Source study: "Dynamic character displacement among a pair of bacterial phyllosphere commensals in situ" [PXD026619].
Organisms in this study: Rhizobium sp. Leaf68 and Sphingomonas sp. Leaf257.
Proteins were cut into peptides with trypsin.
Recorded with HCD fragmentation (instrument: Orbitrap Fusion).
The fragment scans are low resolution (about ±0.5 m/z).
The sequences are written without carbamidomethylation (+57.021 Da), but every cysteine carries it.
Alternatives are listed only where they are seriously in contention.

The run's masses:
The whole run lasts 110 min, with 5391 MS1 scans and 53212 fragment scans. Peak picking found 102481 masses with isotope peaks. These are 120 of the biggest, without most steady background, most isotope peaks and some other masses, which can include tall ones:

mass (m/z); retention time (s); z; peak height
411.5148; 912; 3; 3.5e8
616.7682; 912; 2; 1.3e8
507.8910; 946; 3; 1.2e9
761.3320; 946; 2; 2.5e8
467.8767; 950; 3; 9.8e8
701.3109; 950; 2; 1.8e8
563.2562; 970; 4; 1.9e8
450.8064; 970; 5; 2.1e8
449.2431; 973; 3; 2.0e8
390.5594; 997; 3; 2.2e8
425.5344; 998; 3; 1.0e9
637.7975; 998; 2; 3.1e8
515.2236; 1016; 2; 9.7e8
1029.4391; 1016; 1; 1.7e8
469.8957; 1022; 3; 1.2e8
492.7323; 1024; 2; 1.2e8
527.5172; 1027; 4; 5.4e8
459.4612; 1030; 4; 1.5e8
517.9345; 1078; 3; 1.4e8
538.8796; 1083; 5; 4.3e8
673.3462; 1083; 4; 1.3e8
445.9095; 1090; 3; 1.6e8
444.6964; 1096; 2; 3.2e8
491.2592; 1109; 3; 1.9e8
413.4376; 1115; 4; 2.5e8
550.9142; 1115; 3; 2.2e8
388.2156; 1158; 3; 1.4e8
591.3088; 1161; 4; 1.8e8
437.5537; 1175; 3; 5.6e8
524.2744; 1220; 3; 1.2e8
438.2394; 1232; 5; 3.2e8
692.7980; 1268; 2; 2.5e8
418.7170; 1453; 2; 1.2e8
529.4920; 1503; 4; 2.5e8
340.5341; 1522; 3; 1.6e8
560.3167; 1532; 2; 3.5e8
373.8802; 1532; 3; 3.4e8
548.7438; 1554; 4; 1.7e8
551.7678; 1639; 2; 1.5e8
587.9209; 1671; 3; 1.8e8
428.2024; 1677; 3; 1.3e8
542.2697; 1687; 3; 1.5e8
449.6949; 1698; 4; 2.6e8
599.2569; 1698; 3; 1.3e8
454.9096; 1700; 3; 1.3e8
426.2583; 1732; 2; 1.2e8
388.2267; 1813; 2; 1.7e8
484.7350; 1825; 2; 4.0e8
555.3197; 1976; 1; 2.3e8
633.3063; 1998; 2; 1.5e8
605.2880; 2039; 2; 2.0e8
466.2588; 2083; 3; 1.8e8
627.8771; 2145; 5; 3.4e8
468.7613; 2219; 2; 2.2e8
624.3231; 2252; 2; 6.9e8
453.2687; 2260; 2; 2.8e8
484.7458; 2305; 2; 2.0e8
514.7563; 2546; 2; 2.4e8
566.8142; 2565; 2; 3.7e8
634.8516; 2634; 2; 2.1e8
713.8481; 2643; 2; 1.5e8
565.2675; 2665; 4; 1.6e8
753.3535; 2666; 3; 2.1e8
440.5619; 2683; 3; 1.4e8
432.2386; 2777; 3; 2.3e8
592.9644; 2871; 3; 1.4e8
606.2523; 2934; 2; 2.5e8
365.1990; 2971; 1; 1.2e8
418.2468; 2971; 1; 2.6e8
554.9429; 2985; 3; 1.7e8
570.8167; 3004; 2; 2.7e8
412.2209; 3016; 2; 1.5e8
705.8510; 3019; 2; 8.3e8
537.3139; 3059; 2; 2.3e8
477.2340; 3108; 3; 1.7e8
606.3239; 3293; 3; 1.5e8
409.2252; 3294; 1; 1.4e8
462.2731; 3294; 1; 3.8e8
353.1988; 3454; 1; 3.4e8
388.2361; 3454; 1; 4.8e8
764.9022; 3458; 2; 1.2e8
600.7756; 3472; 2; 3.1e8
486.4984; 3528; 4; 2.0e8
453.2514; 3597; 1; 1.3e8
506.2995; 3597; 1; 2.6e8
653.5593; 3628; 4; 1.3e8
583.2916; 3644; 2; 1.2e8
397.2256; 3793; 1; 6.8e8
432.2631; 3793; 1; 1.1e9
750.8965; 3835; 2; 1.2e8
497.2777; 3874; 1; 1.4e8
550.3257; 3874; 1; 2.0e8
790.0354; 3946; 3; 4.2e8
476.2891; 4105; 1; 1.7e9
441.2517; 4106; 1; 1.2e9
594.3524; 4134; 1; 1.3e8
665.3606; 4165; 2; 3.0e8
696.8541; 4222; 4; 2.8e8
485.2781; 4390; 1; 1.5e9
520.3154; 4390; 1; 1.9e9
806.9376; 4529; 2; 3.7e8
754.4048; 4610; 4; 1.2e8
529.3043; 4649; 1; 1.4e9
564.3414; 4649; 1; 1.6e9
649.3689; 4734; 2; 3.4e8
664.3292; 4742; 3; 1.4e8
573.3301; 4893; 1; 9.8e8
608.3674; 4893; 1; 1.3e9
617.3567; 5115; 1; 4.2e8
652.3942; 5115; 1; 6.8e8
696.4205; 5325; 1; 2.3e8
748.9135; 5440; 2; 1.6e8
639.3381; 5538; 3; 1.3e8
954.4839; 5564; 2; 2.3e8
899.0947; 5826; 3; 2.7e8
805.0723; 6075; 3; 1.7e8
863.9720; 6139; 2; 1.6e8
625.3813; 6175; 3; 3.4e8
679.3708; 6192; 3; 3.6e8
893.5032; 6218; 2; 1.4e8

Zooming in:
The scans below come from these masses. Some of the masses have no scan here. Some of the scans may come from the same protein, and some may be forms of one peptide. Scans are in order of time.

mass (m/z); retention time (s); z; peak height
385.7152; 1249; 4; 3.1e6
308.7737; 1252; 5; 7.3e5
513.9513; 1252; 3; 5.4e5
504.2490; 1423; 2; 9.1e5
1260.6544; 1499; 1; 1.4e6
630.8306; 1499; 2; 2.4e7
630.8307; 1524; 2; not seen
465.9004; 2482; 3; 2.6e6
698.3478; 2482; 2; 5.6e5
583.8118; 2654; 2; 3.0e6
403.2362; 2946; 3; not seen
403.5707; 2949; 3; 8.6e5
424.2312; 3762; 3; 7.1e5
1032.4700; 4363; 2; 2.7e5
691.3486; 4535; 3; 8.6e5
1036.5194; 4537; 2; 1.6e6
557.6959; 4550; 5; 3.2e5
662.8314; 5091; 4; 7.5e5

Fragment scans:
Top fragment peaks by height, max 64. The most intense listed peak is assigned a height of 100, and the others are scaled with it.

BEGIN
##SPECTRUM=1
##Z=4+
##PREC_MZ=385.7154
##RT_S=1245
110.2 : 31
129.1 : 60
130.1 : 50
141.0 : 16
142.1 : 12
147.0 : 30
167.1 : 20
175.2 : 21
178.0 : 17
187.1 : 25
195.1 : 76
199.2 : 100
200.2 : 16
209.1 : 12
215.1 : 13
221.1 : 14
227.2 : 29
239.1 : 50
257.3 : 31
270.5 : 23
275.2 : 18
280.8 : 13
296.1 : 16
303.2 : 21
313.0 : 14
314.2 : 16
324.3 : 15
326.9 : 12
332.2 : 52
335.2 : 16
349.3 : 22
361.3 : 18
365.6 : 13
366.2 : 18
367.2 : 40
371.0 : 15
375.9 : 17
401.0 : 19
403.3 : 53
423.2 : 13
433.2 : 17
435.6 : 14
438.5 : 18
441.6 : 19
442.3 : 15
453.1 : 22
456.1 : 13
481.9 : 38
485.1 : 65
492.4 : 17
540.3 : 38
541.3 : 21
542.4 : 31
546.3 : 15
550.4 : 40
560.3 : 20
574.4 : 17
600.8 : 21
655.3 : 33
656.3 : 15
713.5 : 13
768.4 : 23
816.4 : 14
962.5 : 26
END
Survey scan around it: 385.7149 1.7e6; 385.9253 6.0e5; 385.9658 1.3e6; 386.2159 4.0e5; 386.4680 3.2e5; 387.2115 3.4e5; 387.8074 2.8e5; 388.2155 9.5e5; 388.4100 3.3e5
Matched peaks: immonium H at 110.2; y_1-H2O at 129.1; y_1 at 147.0; a_2 at 199.2; b_2 at 227.2; y_3 at 275.2; y_4-H2O at 314.2; y_4 at 332.2; y_11 3+ at 367.2; y_5 at 403.3; y_10 2+ at 481.9; y_6 at 540.3; y_11 2+ at 550.4; b_10-H2O 2+ or b_5-H2O at 560.3; y_12 2+ at 600.8; y_7 at 655.3; y_7 M+1 at 656.3; y_8 at 768.4; y_10 at 962.5
Candidate: ILLTHGHIDHAGGAK
Chance of being right: 99%
From: MBL fold metallo-hydrolase (N4G62_09870, A0ABU5LR04, Sphingomonas sanguinis)

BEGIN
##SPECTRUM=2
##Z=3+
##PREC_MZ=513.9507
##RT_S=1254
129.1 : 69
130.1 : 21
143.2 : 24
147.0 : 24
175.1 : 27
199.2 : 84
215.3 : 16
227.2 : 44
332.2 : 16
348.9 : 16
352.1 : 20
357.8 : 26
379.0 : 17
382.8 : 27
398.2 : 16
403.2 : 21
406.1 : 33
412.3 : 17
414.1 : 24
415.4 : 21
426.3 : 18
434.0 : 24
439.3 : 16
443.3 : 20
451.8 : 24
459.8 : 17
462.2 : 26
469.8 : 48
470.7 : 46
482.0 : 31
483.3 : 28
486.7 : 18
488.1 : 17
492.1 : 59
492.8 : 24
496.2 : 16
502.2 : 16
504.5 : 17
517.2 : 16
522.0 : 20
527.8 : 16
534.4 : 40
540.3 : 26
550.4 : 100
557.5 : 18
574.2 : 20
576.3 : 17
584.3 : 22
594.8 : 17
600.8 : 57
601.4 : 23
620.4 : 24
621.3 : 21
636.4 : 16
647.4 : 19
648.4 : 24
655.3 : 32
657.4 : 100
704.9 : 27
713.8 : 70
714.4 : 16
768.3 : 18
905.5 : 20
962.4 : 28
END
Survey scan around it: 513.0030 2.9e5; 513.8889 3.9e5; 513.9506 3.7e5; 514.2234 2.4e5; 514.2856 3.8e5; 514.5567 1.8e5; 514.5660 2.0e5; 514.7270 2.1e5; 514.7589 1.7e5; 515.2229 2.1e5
Same neutral mass as scan 1, at another charge and at about the same time. Shared peaks include that scan's y_5, y_6, y_7, y_8, y_10, y_10 2+, y_11 2+ and y_12 2+.
Matched peaks: y_1-H2O at 129.1; y_1 at 147.0; a_2 at 199.2; b_2 at 227.2; y_4 at 332.2; y_5 at 403.2; b_8 2+ at 443.3; y_10 2+ at 482.0; b_9-H2O 2+ at 492.1; y_6 at 540.3; y_11 2+ at 550.4; y_12 2+ at 600.8; y_7 at 655.3; y_13 2+ at 657.4; y_14 2+ at 713.8; y_8 at 768.3; y_9 at 905.5; y_10 at 962.4
Candidate: ILLTHGHIDHAGGAK
Chance of being right: 99%
From: MBL fold metallo-hydrolase (N4G62_09870, A0ABU5LR04, Sphingomonas sanguinis)

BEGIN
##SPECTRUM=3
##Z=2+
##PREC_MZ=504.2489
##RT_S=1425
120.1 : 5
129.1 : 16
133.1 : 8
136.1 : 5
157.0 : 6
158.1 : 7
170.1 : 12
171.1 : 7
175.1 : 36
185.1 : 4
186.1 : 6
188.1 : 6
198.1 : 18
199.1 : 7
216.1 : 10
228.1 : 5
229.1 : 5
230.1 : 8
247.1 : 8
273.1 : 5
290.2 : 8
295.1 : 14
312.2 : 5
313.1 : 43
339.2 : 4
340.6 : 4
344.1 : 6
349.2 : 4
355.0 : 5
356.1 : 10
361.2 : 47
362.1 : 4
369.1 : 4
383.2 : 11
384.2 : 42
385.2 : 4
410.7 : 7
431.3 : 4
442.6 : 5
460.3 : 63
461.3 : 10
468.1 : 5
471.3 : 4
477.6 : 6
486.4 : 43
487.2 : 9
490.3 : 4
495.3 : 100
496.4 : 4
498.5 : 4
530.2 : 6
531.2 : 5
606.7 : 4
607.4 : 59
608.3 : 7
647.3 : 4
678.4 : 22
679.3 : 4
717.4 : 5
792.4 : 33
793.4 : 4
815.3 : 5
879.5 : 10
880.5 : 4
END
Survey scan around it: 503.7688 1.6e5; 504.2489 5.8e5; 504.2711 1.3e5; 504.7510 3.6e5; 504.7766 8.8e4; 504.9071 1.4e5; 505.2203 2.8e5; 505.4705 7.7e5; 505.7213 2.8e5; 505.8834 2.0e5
Matched peaks: immonium F at 120.1; y_1-NH3 at 158.1; y_1 at 175.1; a_2 at 188.1; b_2-H2O at 198.1; b_2 at 216.1; y_2-NH3 at 273.1; y_2 at 290.2; y_5-H2O 2+ at 295.1; b_3-H2O at 312.2; b_3-NH3 at 313.1; y_3 at 361.2; y_3 M+1 at 362.1; b_4-H2O at 383.2; b_4-NH3 at 384.2; b_4-NH3 M+1 at 385.2; y_4 at 460.3; y_4 M+1 at 461.3; parent-H2O 2+ at 495.3; b_5-H2O at 530.2; y_5 at 607.4; y_5 M+1 at 608.3; b_6 at 647.3; y_6 at 678.4; y_6 M+1 at 679.3; y_7 at 792.4; y_7 M+1 at 793.4; b_8-H2O at 815.3; y_8 at 879.5; y_8 M+1 at 880.5
Candidate: QSNAFVADR
Chance of being right: 99%
From: MBL fold metallo-hydrolase (N4G62_09870, A0ABU5LR04, Sphingomonas sanguinis)

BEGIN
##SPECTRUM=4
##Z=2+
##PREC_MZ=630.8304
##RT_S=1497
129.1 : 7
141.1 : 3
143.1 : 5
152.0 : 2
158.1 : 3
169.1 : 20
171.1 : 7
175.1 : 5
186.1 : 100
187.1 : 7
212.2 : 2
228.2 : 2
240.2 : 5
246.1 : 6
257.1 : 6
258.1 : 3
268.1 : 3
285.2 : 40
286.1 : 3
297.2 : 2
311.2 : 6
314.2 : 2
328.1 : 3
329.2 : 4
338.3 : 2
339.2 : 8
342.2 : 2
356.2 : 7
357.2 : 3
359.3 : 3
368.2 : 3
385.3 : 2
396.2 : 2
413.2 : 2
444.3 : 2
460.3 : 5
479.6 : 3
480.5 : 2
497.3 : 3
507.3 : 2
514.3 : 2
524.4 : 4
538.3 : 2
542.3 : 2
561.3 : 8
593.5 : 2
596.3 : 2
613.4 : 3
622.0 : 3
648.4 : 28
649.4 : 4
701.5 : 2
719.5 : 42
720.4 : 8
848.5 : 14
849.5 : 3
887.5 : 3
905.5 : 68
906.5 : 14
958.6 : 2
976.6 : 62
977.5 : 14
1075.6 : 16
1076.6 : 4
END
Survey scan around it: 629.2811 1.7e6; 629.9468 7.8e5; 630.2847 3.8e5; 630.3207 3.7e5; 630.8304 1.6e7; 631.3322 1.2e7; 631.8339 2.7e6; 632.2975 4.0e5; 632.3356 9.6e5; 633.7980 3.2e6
Matched peaks: b_2-NH3 at 169.1; y_1 at 175.1; b_2 at 186.1; a_3 at 257.1; b_3-NH3 at 268.1; b_3 at 285.2; a_4 at 328.1; b_4-H2O at 338.3; b_4-NH3 at 339.2; b_4 at 356.2; a_5 at 385.3; b_5-NH3 at 396.2; b_5 at 413.2; a_6 at 514.3; b_6-H2O at 524.4; y_11 2+ at 538.3; b_6 at 542.3; b_7-NH3 at 596.3; b_7 at 613.4; parent-H2O 2+ at 622.0; y_6 at 648.4; y_6 M+1 at 649.4; y_7 at 719.5; y_7 M+1 at 720.4; y_8 at 848.5; y_8 M+1 at 849.5; y_9-H2O at 887.5; y_9 at 905.5; y_9 M+1 at 906.5; y_10-H2O at 958.6; y_10 at 976.6; y_10 M+1 at 977.5; y_11 at 1075.6; y_11 M+1 at 1076.6
Candidate: GQVAGEAATTISR
Chance of being right: 99%
From: Lipoprotein (NS258_16085, A0A147J4X9, Sphingomonas sanguinis)

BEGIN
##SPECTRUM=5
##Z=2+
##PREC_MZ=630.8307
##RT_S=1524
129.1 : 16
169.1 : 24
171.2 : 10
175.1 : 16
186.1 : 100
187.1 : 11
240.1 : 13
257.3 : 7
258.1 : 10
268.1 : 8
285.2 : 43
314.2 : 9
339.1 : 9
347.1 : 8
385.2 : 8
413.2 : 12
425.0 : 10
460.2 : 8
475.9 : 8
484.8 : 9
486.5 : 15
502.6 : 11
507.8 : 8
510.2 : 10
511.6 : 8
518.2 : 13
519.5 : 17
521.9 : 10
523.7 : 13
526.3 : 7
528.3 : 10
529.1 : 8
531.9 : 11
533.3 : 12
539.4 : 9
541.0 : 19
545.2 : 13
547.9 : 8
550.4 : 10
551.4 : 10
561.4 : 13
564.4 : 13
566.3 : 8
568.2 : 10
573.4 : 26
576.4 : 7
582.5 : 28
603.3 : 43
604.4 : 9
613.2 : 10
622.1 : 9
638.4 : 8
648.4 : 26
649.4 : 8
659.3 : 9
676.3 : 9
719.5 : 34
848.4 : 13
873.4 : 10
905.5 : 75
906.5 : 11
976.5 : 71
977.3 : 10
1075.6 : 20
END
The same precursor as scan 4 and at about the same time. Shared peaks include that scan's b_7, y_1, y_6, y_7, y_8, y_9, y_10 and y_11.
Matched peaks: b_2-NH3 at 169.1; y_1 at 175.1; b_2 at 186.1; a_3 at 257.3; b_3-NH3 at 268.1; b_3 at 285.2; b_4-NH3 at 339.1; a_5 at 385.2; b_5 at 413.2; b_7 at 613.2; parent-H2O 2+ at 622.1; y_6 at 648.4; y_6 M+1 at 649.4; y_7 at 719.5; y_8 at 848.4; y_9 at 905.5; y_9 M+1 at 906.5; y_10 at 976.5; y_10 M+1 at 977.3; y_11 at 1075.6
Candidate: GQVAGEAATTISR
Chance of being right: 99%
From: Lipoprotein (NS258_16085, A0A147J4X9, Sphingomonas sanguinis)

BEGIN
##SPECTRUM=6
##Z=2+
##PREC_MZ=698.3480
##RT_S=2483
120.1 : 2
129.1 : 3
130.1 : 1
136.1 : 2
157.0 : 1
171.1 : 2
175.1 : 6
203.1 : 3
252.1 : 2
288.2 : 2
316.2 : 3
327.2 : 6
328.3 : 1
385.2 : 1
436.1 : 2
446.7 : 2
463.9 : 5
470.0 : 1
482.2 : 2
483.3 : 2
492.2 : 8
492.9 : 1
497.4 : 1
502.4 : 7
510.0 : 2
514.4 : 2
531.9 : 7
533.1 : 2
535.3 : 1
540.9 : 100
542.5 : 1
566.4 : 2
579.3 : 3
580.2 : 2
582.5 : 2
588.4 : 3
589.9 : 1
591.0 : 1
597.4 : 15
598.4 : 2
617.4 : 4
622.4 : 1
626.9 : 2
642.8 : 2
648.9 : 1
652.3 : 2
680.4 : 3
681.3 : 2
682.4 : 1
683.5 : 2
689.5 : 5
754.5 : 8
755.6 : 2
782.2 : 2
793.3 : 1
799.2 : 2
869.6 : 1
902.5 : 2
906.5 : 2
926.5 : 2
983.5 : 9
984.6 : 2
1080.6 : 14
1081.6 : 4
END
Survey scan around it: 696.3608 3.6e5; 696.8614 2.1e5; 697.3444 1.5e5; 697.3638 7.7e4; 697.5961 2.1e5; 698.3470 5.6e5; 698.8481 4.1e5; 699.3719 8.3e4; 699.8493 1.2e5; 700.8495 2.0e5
Matched peaks: b_2 at 203.1; b_3 at 316.2; y_8 2+ at 463.9; y_9 2+ at 492.2; y_4 at 502.4; y_10-H2O 2+ at 531.9; y_10 2+ at 540.9; y_11-H2O 2+ at 588.4; y_11 2+ at 597.4; y_5 at 617.4; parent-H2O 2+ at 689.5; y_6 at 754.5; y_6 M+1 at 755.6; y_8 at 926.5; y_9 at 983.5; y_9 M+1 at 984.6; y_10 at 1080.6; y_10 M+1 at 1081.6
Candidate: SDLPGGDHDTLIR
Chance of being right: 99%
From: MBL fold metallo-hydrolase (N4G62_09870, A0ABU5LR04, Sphingomonas sanguinis)

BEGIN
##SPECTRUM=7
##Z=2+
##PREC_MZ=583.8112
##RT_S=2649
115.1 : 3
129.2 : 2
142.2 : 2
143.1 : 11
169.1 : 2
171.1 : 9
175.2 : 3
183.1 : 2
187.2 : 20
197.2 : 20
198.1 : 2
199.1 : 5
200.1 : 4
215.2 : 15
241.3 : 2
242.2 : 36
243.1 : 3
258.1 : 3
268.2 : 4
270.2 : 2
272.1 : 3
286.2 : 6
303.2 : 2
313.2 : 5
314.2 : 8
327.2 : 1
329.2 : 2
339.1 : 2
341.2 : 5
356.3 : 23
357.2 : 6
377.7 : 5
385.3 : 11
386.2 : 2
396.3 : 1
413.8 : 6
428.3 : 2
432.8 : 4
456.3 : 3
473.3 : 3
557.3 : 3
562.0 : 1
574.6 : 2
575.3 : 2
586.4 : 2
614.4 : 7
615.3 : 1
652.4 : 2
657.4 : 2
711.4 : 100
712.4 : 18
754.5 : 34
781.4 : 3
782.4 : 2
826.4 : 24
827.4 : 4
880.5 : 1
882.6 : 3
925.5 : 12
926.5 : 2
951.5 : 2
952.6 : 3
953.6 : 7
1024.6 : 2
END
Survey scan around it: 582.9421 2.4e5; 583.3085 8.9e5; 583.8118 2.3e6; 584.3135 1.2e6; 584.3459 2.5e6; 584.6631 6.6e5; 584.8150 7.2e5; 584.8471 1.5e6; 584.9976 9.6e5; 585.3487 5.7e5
Matched peaks: a_2 at 115.1; b_2 at 143.1; y_1 at 175.2; b_3 at 242.2; y_2 at 272.1; a_4 at 313.2; b_4 at 341.2; y_7 2+ at 356.3; y_3 at 385.3; y_3 M+1 at 386.2; y_8 2+ at 413.8; b_5 at 456.3; y_5 at 557.3; y_6 at 614.4; y_6 M+1 at 615.3; y_7 at 711.4; y_7 M+1 at 712.4; y_8 at 826.4; y_8 M+1 at 827.4; y_9 at 925.5; y_9 M+1 at 926.5; y_10 at 1024.6
Candidate: AAVVDPGGDLPR
Chance of being right: 99%
From: MBL fold metallo-hydrolase (N4G62_09870, A0ABU5LR04, Sphingomonas sanguinis)

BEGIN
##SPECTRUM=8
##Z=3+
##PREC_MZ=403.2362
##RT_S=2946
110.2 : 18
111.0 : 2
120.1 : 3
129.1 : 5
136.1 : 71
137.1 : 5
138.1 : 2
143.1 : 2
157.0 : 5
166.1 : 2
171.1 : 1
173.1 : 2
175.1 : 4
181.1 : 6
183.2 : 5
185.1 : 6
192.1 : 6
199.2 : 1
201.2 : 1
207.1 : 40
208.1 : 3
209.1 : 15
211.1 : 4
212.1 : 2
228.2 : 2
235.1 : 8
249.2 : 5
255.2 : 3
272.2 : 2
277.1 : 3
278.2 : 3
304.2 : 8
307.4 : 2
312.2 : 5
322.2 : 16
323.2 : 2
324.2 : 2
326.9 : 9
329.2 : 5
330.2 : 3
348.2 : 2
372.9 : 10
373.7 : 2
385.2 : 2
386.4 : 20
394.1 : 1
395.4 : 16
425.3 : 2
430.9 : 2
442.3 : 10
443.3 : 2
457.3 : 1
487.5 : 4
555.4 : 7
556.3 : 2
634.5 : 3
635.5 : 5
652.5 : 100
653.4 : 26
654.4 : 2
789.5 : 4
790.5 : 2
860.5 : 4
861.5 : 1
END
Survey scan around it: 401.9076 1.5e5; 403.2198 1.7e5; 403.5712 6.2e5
Matched peaks: immonium H at 110.2; immonium Y at 136.1; y_1 at 175.1; a_2 at 207.1; b_2 at 235.1; y_2-NH3 at 255.2; y_5 2+ at 278.2; y_3-NH3 at 312.2; y_6 2+ at 326.9; y_3 at 329.2; y_7-H2O 2+ at 386.4; y_7 2+ at 395.4; y_4-NH3 at 425.3; y_8 2+ at 430.9; y_4 at 442.3; y_4 M+1 at 443.3; y_9 2+ at 487.5; y_5 at 555.4; y_6 at 652.5; y_7 at 789.5; y_7 M+1 at 790.5; y_8 at 860.5; y_8 M+1 at 861.5
Candidate: AYLAHPLLGPR
Chance of being right: 99%
From: DUF1810 domain-containing protein (HKX05_14110, A0A7Y7QWE6, Sphingomonas sanguinis)

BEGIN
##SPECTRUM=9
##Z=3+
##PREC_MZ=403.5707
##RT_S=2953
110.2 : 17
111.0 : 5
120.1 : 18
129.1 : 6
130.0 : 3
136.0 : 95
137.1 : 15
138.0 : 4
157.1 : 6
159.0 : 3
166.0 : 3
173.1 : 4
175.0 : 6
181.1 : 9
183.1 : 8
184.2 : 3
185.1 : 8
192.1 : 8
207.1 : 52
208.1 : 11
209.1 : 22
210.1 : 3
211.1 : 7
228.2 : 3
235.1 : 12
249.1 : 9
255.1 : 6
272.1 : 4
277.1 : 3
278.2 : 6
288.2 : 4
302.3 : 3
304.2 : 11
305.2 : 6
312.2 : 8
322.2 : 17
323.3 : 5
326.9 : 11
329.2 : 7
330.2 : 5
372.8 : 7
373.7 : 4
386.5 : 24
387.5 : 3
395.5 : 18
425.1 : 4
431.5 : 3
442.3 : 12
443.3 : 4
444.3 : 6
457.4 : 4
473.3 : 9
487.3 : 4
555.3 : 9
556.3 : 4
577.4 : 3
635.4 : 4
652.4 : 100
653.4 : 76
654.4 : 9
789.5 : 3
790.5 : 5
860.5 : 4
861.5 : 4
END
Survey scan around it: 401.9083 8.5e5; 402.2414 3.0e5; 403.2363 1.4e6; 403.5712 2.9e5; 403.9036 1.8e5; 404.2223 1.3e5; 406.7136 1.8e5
Matched peaks: immonium H at 110.2; immonium Y at 136.0; y_1-H2O at 157.1; y_1 at 175.0; a_2 at 207.1; b_2 at 235.1; y_2-NH3 at 255.1; y_2 at 272.1; y_5 2+ at 278.2; y_3-NH3 at 312.2; y_6 2+ at 326.9; y_3 at 329.2; y_7 2+ at 395.5; y_4 at 442.3; y_4 M+1 at 443.3; y_9 2+ at 487.3; y_5 at 555.3; y_6 at 652.4; y_7 at 789.5; y_8 at 860.5; b_8-H2O at 861.5
Candidate: AYLAHPLLGPR at M+1
Chance of being right: 99%
From: DUF1810 domain-containing protein (HKX05_14110, A0A7Y7QWE6, Sphingomonas sanguinis)

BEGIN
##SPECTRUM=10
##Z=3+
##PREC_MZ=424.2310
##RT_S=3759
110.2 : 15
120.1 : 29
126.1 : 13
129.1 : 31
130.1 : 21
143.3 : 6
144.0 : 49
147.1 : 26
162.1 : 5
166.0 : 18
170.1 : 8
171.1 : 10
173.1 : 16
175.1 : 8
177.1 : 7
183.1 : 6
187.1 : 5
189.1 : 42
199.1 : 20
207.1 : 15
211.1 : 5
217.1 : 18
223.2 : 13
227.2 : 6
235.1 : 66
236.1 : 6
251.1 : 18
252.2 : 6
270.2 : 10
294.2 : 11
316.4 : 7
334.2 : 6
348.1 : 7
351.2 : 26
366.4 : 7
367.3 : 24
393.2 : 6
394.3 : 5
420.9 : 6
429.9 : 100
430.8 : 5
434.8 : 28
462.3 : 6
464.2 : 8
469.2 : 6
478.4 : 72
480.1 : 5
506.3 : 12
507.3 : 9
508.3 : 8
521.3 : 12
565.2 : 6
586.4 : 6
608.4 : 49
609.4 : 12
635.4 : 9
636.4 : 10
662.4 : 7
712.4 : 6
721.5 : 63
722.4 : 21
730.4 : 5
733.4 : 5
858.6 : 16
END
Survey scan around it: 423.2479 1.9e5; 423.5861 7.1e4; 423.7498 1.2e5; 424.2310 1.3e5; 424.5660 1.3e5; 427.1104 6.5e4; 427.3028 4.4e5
Matched peaks: immonium F at 120.1; y_1-H2O at 129.1; y_1 at 147.1; a_2 at 189.1; b_2-H2O at 199.1; b_4 2+ at 207.1; b_2 at 217.1; y_2 at 294.2; y_3-NH3 at 334.2; y_3 at 351.2; y_8 2+ at 429.9; y_4 at 464.2; y_9 2+ at 478.4; y_5 at 521.3; y_6 at 608.4; y_6 M+1 at 609.4; y_7 at 721.5; y_7 M+1 at 722.4; y_8 at 858.6
Candidate: DTVPHLSGIGFK
Chance of being right: 99%
From: Dolichol monophosphate mannose synthase (NS258_07105, A0A147JAD4, Sphingomonas sanguinis)

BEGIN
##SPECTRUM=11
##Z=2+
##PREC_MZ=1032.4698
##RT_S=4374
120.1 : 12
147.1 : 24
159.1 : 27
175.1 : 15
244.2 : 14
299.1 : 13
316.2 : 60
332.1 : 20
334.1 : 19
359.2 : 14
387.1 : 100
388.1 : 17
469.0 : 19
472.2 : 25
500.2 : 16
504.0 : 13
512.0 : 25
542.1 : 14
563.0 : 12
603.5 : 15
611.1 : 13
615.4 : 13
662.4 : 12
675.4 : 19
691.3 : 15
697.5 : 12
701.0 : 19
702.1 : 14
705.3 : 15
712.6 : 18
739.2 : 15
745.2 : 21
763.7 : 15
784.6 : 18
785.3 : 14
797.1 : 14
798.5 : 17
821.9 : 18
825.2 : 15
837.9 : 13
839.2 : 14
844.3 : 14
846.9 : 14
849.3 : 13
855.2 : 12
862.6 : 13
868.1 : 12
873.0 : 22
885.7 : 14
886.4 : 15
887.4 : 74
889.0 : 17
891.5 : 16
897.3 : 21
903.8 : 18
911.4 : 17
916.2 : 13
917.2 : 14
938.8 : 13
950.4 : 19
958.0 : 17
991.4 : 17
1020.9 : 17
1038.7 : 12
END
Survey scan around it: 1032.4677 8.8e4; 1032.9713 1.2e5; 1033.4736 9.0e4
Matched peaks: immonium F at 120.1; y_1 at 175.1; b_2 at 316.2; a_3 at 359.2; b_3 at 387.1; b_3 M+1 at 388.1; a_4 at 472.2; b_4 at 500.2; y_7 at 675.4; y_9 at 887.4
Candidate: WEAIFVDDNSPDGTAEAAR
Chance of being right: 90%
From: Dolichol monophosphate mannose synthase (NS258_07105, A0A147JAD4, Sphingomonas sanguinis)

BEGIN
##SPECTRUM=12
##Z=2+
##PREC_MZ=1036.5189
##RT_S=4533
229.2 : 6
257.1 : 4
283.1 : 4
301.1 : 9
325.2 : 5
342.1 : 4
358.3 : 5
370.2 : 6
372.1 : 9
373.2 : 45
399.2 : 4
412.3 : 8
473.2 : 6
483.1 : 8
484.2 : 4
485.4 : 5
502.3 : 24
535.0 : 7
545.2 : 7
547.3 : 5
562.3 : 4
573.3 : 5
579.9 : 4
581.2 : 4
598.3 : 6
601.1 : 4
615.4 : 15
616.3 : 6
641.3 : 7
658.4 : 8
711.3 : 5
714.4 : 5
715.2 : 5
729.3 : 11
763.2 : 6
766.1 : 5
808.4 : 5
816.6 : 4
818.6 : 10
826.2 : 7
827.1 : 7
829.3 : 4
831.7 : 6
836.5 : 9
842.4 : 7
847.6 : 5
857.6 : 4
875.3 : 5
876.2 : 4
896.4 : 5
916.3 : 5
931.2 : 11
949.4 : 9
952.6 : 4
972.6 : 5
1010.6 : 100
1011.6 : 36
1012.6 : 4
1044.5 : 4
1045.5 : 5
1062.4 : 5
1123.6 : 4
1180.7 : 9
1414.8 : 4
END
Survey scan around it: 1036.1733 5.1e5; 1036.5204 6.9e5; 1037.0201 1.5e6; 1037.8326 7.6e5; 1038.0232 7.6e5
Matched peaks: b_2 at 229.2; b_3 at 358.3; y_3 at 373.2; b_4 at 473.2; y_4 at 502.3; y_10 2+ at 562.3; y_5-NH3 at 598.3; y_5 at 615.4; y_5 M+1 at 616.3; b_6-NH3 at 641.3; b_6 at 658.4; b_7-H2O at 711.3; y_6 at 714.4; b_7 at 729.3; y_8-NH3 at 896.4; b_9 at 949.4; y_9 at 1010.6; y_9 M+1 at 1011.6; b_10-H2O at 1044.5; b_10-NH3 at 1045.5; b_10 at 1062.4; y_11 at 1180.7; y_13 at 1414.8
Candidate: LDEDGQAYGIPAQVLEPTR
Chance of being right: 99%
From: MBL fold metallo-hydrolase (N4G62_09870, A0ABU5LR04, Sphingomonas sanguinis)

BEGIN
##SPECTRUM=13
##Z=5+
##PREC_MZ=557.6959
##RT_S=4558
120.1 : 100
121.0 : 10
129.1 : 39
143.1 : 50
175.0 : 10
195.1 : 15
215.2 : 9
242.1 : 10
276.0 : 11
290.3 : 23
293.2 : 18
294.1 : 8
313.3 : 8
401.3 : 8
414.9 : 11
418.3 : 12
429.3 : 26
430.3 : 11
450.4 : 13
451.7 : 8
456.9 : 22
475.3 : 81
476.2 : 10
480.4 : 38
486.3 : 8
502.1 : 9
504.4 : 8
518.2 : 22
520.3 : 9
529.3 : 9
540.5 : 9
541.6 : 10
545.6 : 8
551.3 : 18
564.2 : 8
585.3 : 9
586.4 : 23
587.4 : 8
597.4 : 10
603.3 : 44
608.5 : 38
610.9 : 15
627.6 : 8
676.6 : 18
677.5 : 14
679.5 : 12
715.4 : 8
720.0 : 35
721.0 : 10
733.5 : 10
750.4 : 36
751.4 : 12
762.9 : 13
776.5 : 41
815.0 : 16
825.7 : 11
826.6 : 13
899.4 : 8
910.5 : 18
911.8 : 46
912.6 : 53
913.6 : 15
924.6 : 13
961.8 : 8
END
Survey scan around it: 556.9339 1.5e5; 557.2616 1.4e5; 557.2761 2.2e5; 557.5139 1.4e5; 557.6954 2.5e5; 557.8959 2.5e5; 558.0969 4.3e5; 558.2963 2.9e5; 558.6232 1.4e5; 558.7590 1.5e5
Matched peaks: immonium F at 120.1; y_1 at 175.0; b_2 at 195.1; y_2-NH3 at 215.2; y_4-NH3 at 401.3; b_7 2+ at 414.9; y_4 at 418.3; b_8 2+ at 450.4; y_5 at 475.3; y_5 M+1 at 476.2; b_13 3+ at 480.4; b_14 3+ at 518.2; y_6-H2O at 585.3; y_6-NH3 at 586.4; y_6-NH3 M+1 at 587.4; y_6 at 603.3; b_17 3+ at 608.5; b_11 2+ at 610.9; b_13 2+ at 720.0; y_7 at 750.4; y_7 M+1 at 751.4; b_14 2+ at 776.5; b_8 at 899.4; b_17 2+ at 911.8; b_18 2+ at 961.8
Candidate: GHVIFHHAPSHFALVGDVLFQGSVGR
Chance of being right: 99%
From: MBL fold metallo-hydrolase (N4G62_09870, A0ABU5LR04, Sphingomonas sanguinis)

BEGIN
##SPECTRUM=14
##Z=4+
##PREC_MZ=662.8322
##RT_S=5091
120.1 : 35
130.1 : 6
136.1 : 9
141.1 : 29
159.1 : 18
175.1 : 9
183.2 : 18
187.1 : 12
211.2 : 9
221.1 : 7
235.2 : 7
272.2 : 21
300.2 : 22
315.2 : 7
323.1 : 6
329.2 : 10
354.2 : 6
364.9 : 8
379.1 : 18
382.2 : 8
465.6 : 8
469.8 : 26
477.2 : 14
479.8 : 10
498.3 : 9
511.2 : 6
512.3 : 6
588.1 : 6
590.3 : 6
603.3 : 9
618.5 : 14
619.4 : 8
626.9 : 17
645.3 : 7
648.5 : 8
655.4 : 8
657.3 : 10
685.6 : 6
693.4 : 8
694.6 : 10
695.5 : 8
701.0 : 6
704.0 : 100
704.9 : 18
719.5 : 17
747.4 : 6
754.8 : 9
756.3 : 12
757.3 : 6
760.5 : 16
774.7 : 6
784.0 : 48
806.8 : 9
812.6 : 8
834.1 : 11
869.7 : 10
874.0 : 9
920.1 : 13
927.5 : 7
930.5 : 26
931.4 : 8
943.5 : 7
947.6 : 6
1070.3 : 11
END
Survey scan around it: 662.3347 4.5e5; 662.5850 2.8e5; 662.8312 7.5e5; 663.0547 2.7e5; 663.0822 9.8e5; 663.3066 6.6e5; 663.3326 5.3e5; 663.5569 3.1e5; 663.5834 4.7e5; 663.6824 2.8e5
Matched peaks: immonium F at 120.1; immonium W at 159.1; y_1 at 175.1; y_3 2+ at 221.1; a_2 at 272.2; b_2 at 300.2; y_5 2+ at 323.1; y_13 3+ at 469.8; y_4 at 498.3; y_11 2+ at 626.9; y_5 at 645.3; y_12 2+ at 655.4; y_13 2+ at 704.0; y_14 2+ at 760.5; y_22 3+ at 784.0; y_15 2+ at 834.1; y_16 2+ at 869.7; y_17 2+ at 920.1; y_8 at 930.5; y_8 M+1 at 931.4; y_20 2+ at 1070.3
Candidate: LWPLGNETAFIPGHGQPSTFGHER
Chance of being right: 99%
From: MBL fold metallo-hydrolase (N4G62_09870, A0ABU5LR04, Sphingomonas sanguinis)

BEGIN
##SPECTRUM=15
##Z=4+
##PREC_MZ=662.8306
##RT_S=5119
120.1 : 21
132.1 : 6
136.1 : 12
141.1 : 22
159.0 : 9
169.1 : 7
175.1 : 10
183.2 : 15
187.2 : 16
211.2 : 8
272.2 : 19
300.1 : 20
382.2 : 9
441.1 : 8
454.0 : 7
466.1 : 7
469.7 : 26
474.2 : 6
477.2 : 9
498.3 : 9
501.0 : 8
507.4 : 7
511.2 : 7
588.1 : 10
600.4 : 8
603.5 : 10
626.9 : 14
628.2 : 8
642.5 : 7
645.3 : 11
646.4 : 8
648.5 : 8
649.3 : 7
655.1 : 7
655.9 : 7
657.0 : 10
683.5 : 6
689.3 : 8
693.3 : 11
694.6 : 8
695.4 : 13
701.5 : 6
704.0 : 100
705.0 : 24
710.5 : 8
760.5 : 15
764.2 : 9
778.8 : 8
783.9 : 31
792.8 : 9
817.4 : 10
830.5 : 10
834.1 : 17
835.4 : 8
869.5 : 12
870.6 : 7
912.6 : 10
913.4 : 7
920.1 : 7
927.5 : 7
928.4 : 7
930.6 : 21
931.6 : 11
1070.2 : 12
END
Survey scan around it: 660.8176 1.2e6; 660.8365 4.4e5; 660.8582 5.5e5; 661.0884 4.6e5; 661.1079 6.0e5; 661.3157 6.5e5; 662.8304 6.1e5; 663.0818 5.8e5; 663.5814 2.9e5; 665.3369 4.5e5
Same precursor as scan 14 and at about the same time. Recurring here: that scan's y_13 2+, y_13 3+, y_14 2+, y_15 2+, y_16 2+, y_17 2+, y_20 2+ and y_22 3+.
Matched peaks: immonium F at 120.1; immonium W at 159.0; y_1 at 175.1; a_2 at 272.2; b_2 at 300.1; y_3 at 441.1; y_13 3+ at 469.7; y_4 at 498.3; y_14 3+ at 507.4; y_11 2+ at 626.9; y_5 at 645.3; y_18 3+ at 657.0; y_13 2+ at 704.0; y_14 2+ at 760.5; y_22 3+ at 783.9; y_15 2+ at 834.1; y_16 2+ at 869.5; y_17 2+ at 920.1; y_8 at 930.6; y_8 M+1 at 931.6; y_20 2+ at 1070.2
Candidate: LWPLGNETAFIPGHGQPSTFGHER
Chance of being right: 99%
From: MBL fold metallo-hydrolase (N4G62_09870, A0ABU5LR04, Sphingomonas sanguinis)

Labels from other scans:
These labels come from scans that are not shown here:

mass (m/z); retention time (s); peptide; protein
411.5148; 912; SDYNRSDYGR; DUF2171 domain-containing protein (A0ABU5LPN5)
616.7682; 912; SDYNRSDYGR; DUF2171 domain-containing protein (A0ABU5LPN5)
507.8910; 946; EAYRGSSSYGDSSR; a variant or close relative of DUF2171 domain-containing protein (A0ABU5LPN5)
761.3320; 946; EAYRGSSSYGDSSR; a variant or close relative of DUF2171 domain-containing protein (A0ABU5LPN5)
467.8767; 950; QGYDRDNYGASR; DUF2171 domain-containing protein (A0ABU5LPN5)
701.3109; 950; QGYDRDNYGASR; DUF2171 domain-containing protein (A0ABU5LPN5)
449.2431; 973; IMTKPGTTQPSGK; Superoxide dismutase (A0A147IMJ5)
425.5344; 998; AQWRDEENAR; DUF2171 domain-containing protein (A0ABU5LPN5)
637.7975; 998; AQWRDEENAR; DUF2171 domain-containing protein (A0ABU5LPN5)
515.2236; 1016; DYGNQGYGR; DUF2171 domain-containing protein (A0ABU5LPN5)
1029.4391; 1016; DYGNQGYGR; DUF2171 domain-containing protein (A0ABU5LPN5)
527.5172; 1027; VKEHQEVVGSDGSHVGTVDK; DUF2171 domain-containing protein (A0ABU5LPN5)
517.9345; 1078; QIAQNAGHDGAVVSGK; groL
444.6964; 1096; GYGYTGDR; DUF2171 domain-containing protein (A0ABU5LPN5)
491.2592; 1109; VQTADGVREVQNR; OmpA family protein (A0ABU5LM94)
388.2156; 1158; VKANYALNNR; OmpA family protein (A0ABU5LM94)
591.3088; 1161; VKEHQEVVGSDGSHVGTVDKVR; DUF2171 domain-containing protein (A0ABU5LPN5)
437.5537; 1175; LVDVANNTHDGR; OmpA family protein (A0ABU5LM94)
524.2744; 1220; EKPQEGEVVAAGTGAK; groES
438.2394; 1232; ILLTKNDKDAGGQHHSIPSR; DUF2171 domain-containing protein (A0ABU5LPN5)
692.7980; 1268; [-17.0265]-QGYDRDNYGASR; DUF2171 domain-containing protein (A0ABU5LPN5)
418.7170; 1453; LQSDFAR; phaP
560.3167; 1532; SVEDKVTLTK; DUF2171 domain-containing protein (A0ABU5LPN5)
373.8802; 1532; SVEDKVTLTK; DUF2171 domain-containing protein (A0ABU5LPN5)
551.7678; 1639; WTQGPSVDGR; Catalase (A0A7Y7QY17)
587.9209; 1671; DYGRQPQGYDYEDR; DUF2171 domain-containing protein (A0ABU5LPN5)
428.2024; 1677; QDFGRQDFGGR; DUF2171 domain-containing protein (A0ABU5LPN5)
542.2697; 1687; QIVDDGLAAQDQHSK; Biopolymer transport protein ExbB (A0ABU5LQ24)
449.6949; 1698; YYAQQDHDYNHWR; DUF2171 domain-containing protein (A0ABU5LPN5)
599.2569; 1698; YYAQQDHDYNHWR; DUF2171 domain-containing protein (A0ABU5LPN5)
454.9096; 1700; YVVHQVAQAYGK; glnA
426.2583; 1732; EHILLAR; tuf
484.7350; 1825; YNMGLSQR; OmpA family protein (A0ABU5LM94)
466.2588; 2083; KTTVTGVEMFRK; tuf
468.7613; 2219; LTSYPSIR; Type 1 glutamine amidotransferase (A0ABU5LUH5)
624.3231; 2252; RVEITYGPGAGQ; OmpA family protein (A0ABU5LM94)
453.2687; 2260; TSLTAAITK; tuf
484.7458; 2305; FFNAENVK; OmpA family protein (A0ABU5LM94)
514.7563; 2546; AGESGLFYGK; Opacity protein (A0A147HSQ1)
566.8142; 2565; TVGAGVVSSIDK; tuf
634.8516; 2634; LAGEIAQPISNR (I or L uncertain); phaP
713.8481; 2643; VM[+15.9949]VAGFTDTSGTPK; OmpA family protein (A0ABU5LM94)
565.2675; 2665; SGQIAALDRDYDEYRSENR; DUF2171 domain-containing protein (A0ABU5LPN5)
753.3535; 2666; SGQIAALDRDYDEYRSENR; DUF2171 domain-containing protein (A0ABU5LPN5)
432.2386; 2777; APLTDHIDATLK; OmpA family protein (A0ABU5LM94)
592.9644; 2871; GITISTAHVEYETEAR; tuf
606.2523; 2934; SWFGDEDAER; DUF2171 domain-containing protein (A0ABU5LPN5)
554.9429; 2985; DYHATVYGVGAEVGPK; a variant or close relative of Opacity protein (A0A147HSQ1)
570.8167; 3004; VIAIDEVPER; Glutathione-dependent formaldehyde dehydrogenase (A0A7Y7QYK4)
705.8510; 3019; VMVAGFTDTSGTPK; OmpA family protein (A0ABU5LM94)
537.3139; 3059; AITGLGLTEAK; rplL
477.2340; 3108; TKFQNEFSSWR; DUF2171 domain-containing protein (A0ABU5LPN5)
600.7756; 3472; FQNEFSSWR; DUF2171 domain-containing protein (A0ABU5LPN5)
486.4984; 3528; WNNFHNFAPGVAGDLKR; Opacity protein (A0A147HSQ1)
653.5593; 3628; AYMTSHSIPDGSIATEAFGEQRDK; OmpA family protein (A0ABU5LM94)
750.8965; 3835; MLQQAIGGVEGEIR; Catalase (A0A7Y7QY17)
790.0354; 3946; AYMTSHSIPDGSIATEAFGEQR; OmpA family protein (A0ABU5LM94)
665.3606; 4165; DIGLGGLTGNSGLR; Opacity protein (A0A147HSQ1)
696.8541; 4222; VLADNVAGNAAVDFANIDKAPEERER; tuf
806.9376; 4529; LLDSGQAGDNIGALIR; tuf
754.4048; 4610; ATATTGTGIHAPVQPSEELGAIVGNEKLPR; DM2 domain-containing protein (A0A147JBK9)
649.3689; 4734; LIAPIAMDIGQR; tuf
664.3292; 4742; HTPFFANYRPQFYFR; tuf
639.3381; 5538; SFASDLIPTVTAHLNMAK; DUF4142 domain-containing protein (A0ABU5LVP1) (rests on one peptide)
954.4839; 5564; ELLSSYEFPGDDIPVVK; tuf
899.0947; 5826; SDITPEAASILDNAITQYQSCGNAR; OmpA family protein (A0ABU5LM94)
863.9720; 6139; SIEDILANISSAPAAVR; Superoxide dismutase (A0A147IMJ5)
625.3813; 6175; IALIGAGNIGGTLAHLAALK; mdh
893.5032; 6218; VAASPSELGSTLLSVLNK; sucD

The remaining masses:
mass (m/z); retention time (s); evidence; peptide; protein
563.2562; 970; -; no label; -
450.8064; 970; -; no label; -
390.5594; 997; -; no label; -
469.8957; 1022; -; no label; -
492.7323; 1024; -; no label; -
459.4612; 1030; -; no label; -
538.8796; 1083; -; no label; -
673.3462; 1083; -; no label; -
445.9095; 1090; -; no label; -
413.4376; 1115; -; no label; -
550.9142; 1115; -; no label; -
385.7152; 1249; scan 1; ILLTHGHIDHAGGAK; MBL fold metallo-hydrolase (A0ABU5LR04)
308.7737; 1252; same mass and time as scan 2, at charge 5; ILLTHGHIDHAGGAK; MBL fold metallo-hydrolase (A0ABU5LR04)
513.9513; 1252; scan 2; ILLTHGHIDHAGGAK; MBL fold metallo-hydrolase (A0ABU5LR04)
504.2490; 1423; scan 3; QSNAFVADR; MBL fold metallo-hydrolase (A0ABU5LR04)
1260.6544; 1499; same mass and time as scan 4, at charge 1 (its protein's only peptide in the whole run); GQVAGEAATTISR; Lipoprotein (A0A147J4X9) (rests on one peptide)
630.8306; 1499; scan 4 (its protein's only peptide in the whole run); GQVAGEAATTISR; Lipoprotein (A0A147J4X9) (rests on one peptide)
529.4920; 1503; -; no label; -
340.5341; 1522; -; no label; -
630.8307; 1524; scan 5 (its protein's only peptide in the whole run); GQVAGEAATTISR; Lipoprotein (A0A147J4X9) (rests on one peptide)
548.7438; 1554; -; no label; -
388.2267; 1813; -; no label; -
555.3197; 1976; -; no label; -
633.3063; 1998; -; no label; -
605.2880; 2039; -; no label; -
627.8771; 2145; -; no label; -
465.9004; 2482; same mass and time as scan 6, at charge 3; SDLPGGDHDTLIR; MBL fold metallo-hydrolase (A0ABU5LR04)
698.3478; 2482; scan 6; SDLPGGDHDTLIR; MBL fold metallo-hydrolase (A0ABU5LR04)
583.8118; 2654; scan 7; AAVVDPGGDLPR; MBL fold metallo-hydrolase (A0ABU5LR04)
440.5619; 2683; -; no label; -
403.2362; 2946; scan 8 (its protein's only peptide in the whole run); AYLAHPLLGPR; DUF1810 domain-containing protein (A0A7Y7QWE6) (rests on one peptide)
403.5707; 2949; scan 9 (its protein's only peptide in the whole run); AYLAHPLLGPR at M+1; DUF1810 domain-containing protein (A0A7Y7QWE6) (rests on one peptide)
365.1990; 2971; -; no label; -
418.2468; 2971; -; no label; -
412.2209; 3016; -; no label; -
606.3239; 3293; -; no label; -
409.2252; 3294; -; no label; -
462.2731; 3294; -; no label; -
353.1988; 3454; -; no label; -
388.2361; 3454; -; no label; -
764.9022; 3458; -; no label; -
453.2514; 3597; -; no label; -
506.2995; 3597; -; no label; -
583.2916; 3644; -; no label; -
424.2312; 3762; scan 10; DTVPHLSGIGFK; Dolichol monophosphate mannose synthase (A0A147JAD4)
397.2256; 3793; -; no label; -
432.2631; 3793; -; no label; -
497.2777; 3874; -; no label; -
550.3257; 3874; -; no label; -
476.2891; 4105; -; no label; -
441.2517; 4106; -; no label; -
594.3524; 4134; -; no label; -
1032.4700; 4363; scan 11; WEAIFVDDNSPDGTAEAAR; Dolichol monophosphate mannose synthase (A0A147JAD4)
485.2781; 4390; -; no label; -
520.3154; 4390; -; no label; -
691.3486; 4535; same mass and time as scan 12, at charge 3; LDEDGQAYGIPAQVLEPTR; MBL fold metallo-hydrolase (A0ABU5LR04)
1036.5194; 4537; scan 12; LDEDGQAYGIPAQVLEPTR; MBL fold metallo-hydrolase (A0ABU5LR04)
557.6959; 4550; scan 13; GHVIFHHAPSHFALVGDVLFQGSVGR; MBL fold metallo-hydrolase (A0ABU5LR04)
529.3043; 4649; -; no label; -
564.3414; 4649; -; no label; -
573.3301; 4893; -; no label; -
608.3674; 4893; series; probably a PEG-type polymer or detergent, one of a series with steps of C2H4O; -
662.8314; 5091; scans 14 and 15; LWPLGNETAFIPGHGQPSTFGHER; MBL fold metallo-hydrolase (A0ABU5LR04)
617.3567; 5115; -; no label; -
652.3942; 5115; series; probably a PEG-type polymer or detergent, one of a series with steps of C2H4O; -
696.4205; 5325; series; probably a PEG-type polymer or detergent, one of a series with steps of C2H4O; -
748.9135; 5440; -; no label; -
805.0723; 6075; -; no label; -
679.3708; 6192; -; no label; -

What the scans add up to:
- Scans 1, 2, 3, 6, 7, 12, 13, 14 and 15: 7 peptides of MBL fold metallo-hydrolase (N4G62_09870, A0ABU5LR04, Sphingomonas sanguinis). These scans cover residues 34-45, 60-74, 98-116, 142-180 and 186-218 of its 223 residues.
- Scans 10 and 11: 2 peptides of Dolichol monophosphate mannose synthase (NS258_07105, A0A147JAD4, Sphingomonas sanguinis). These scans cover residues 36-54 and 174-185 of its 366 residues.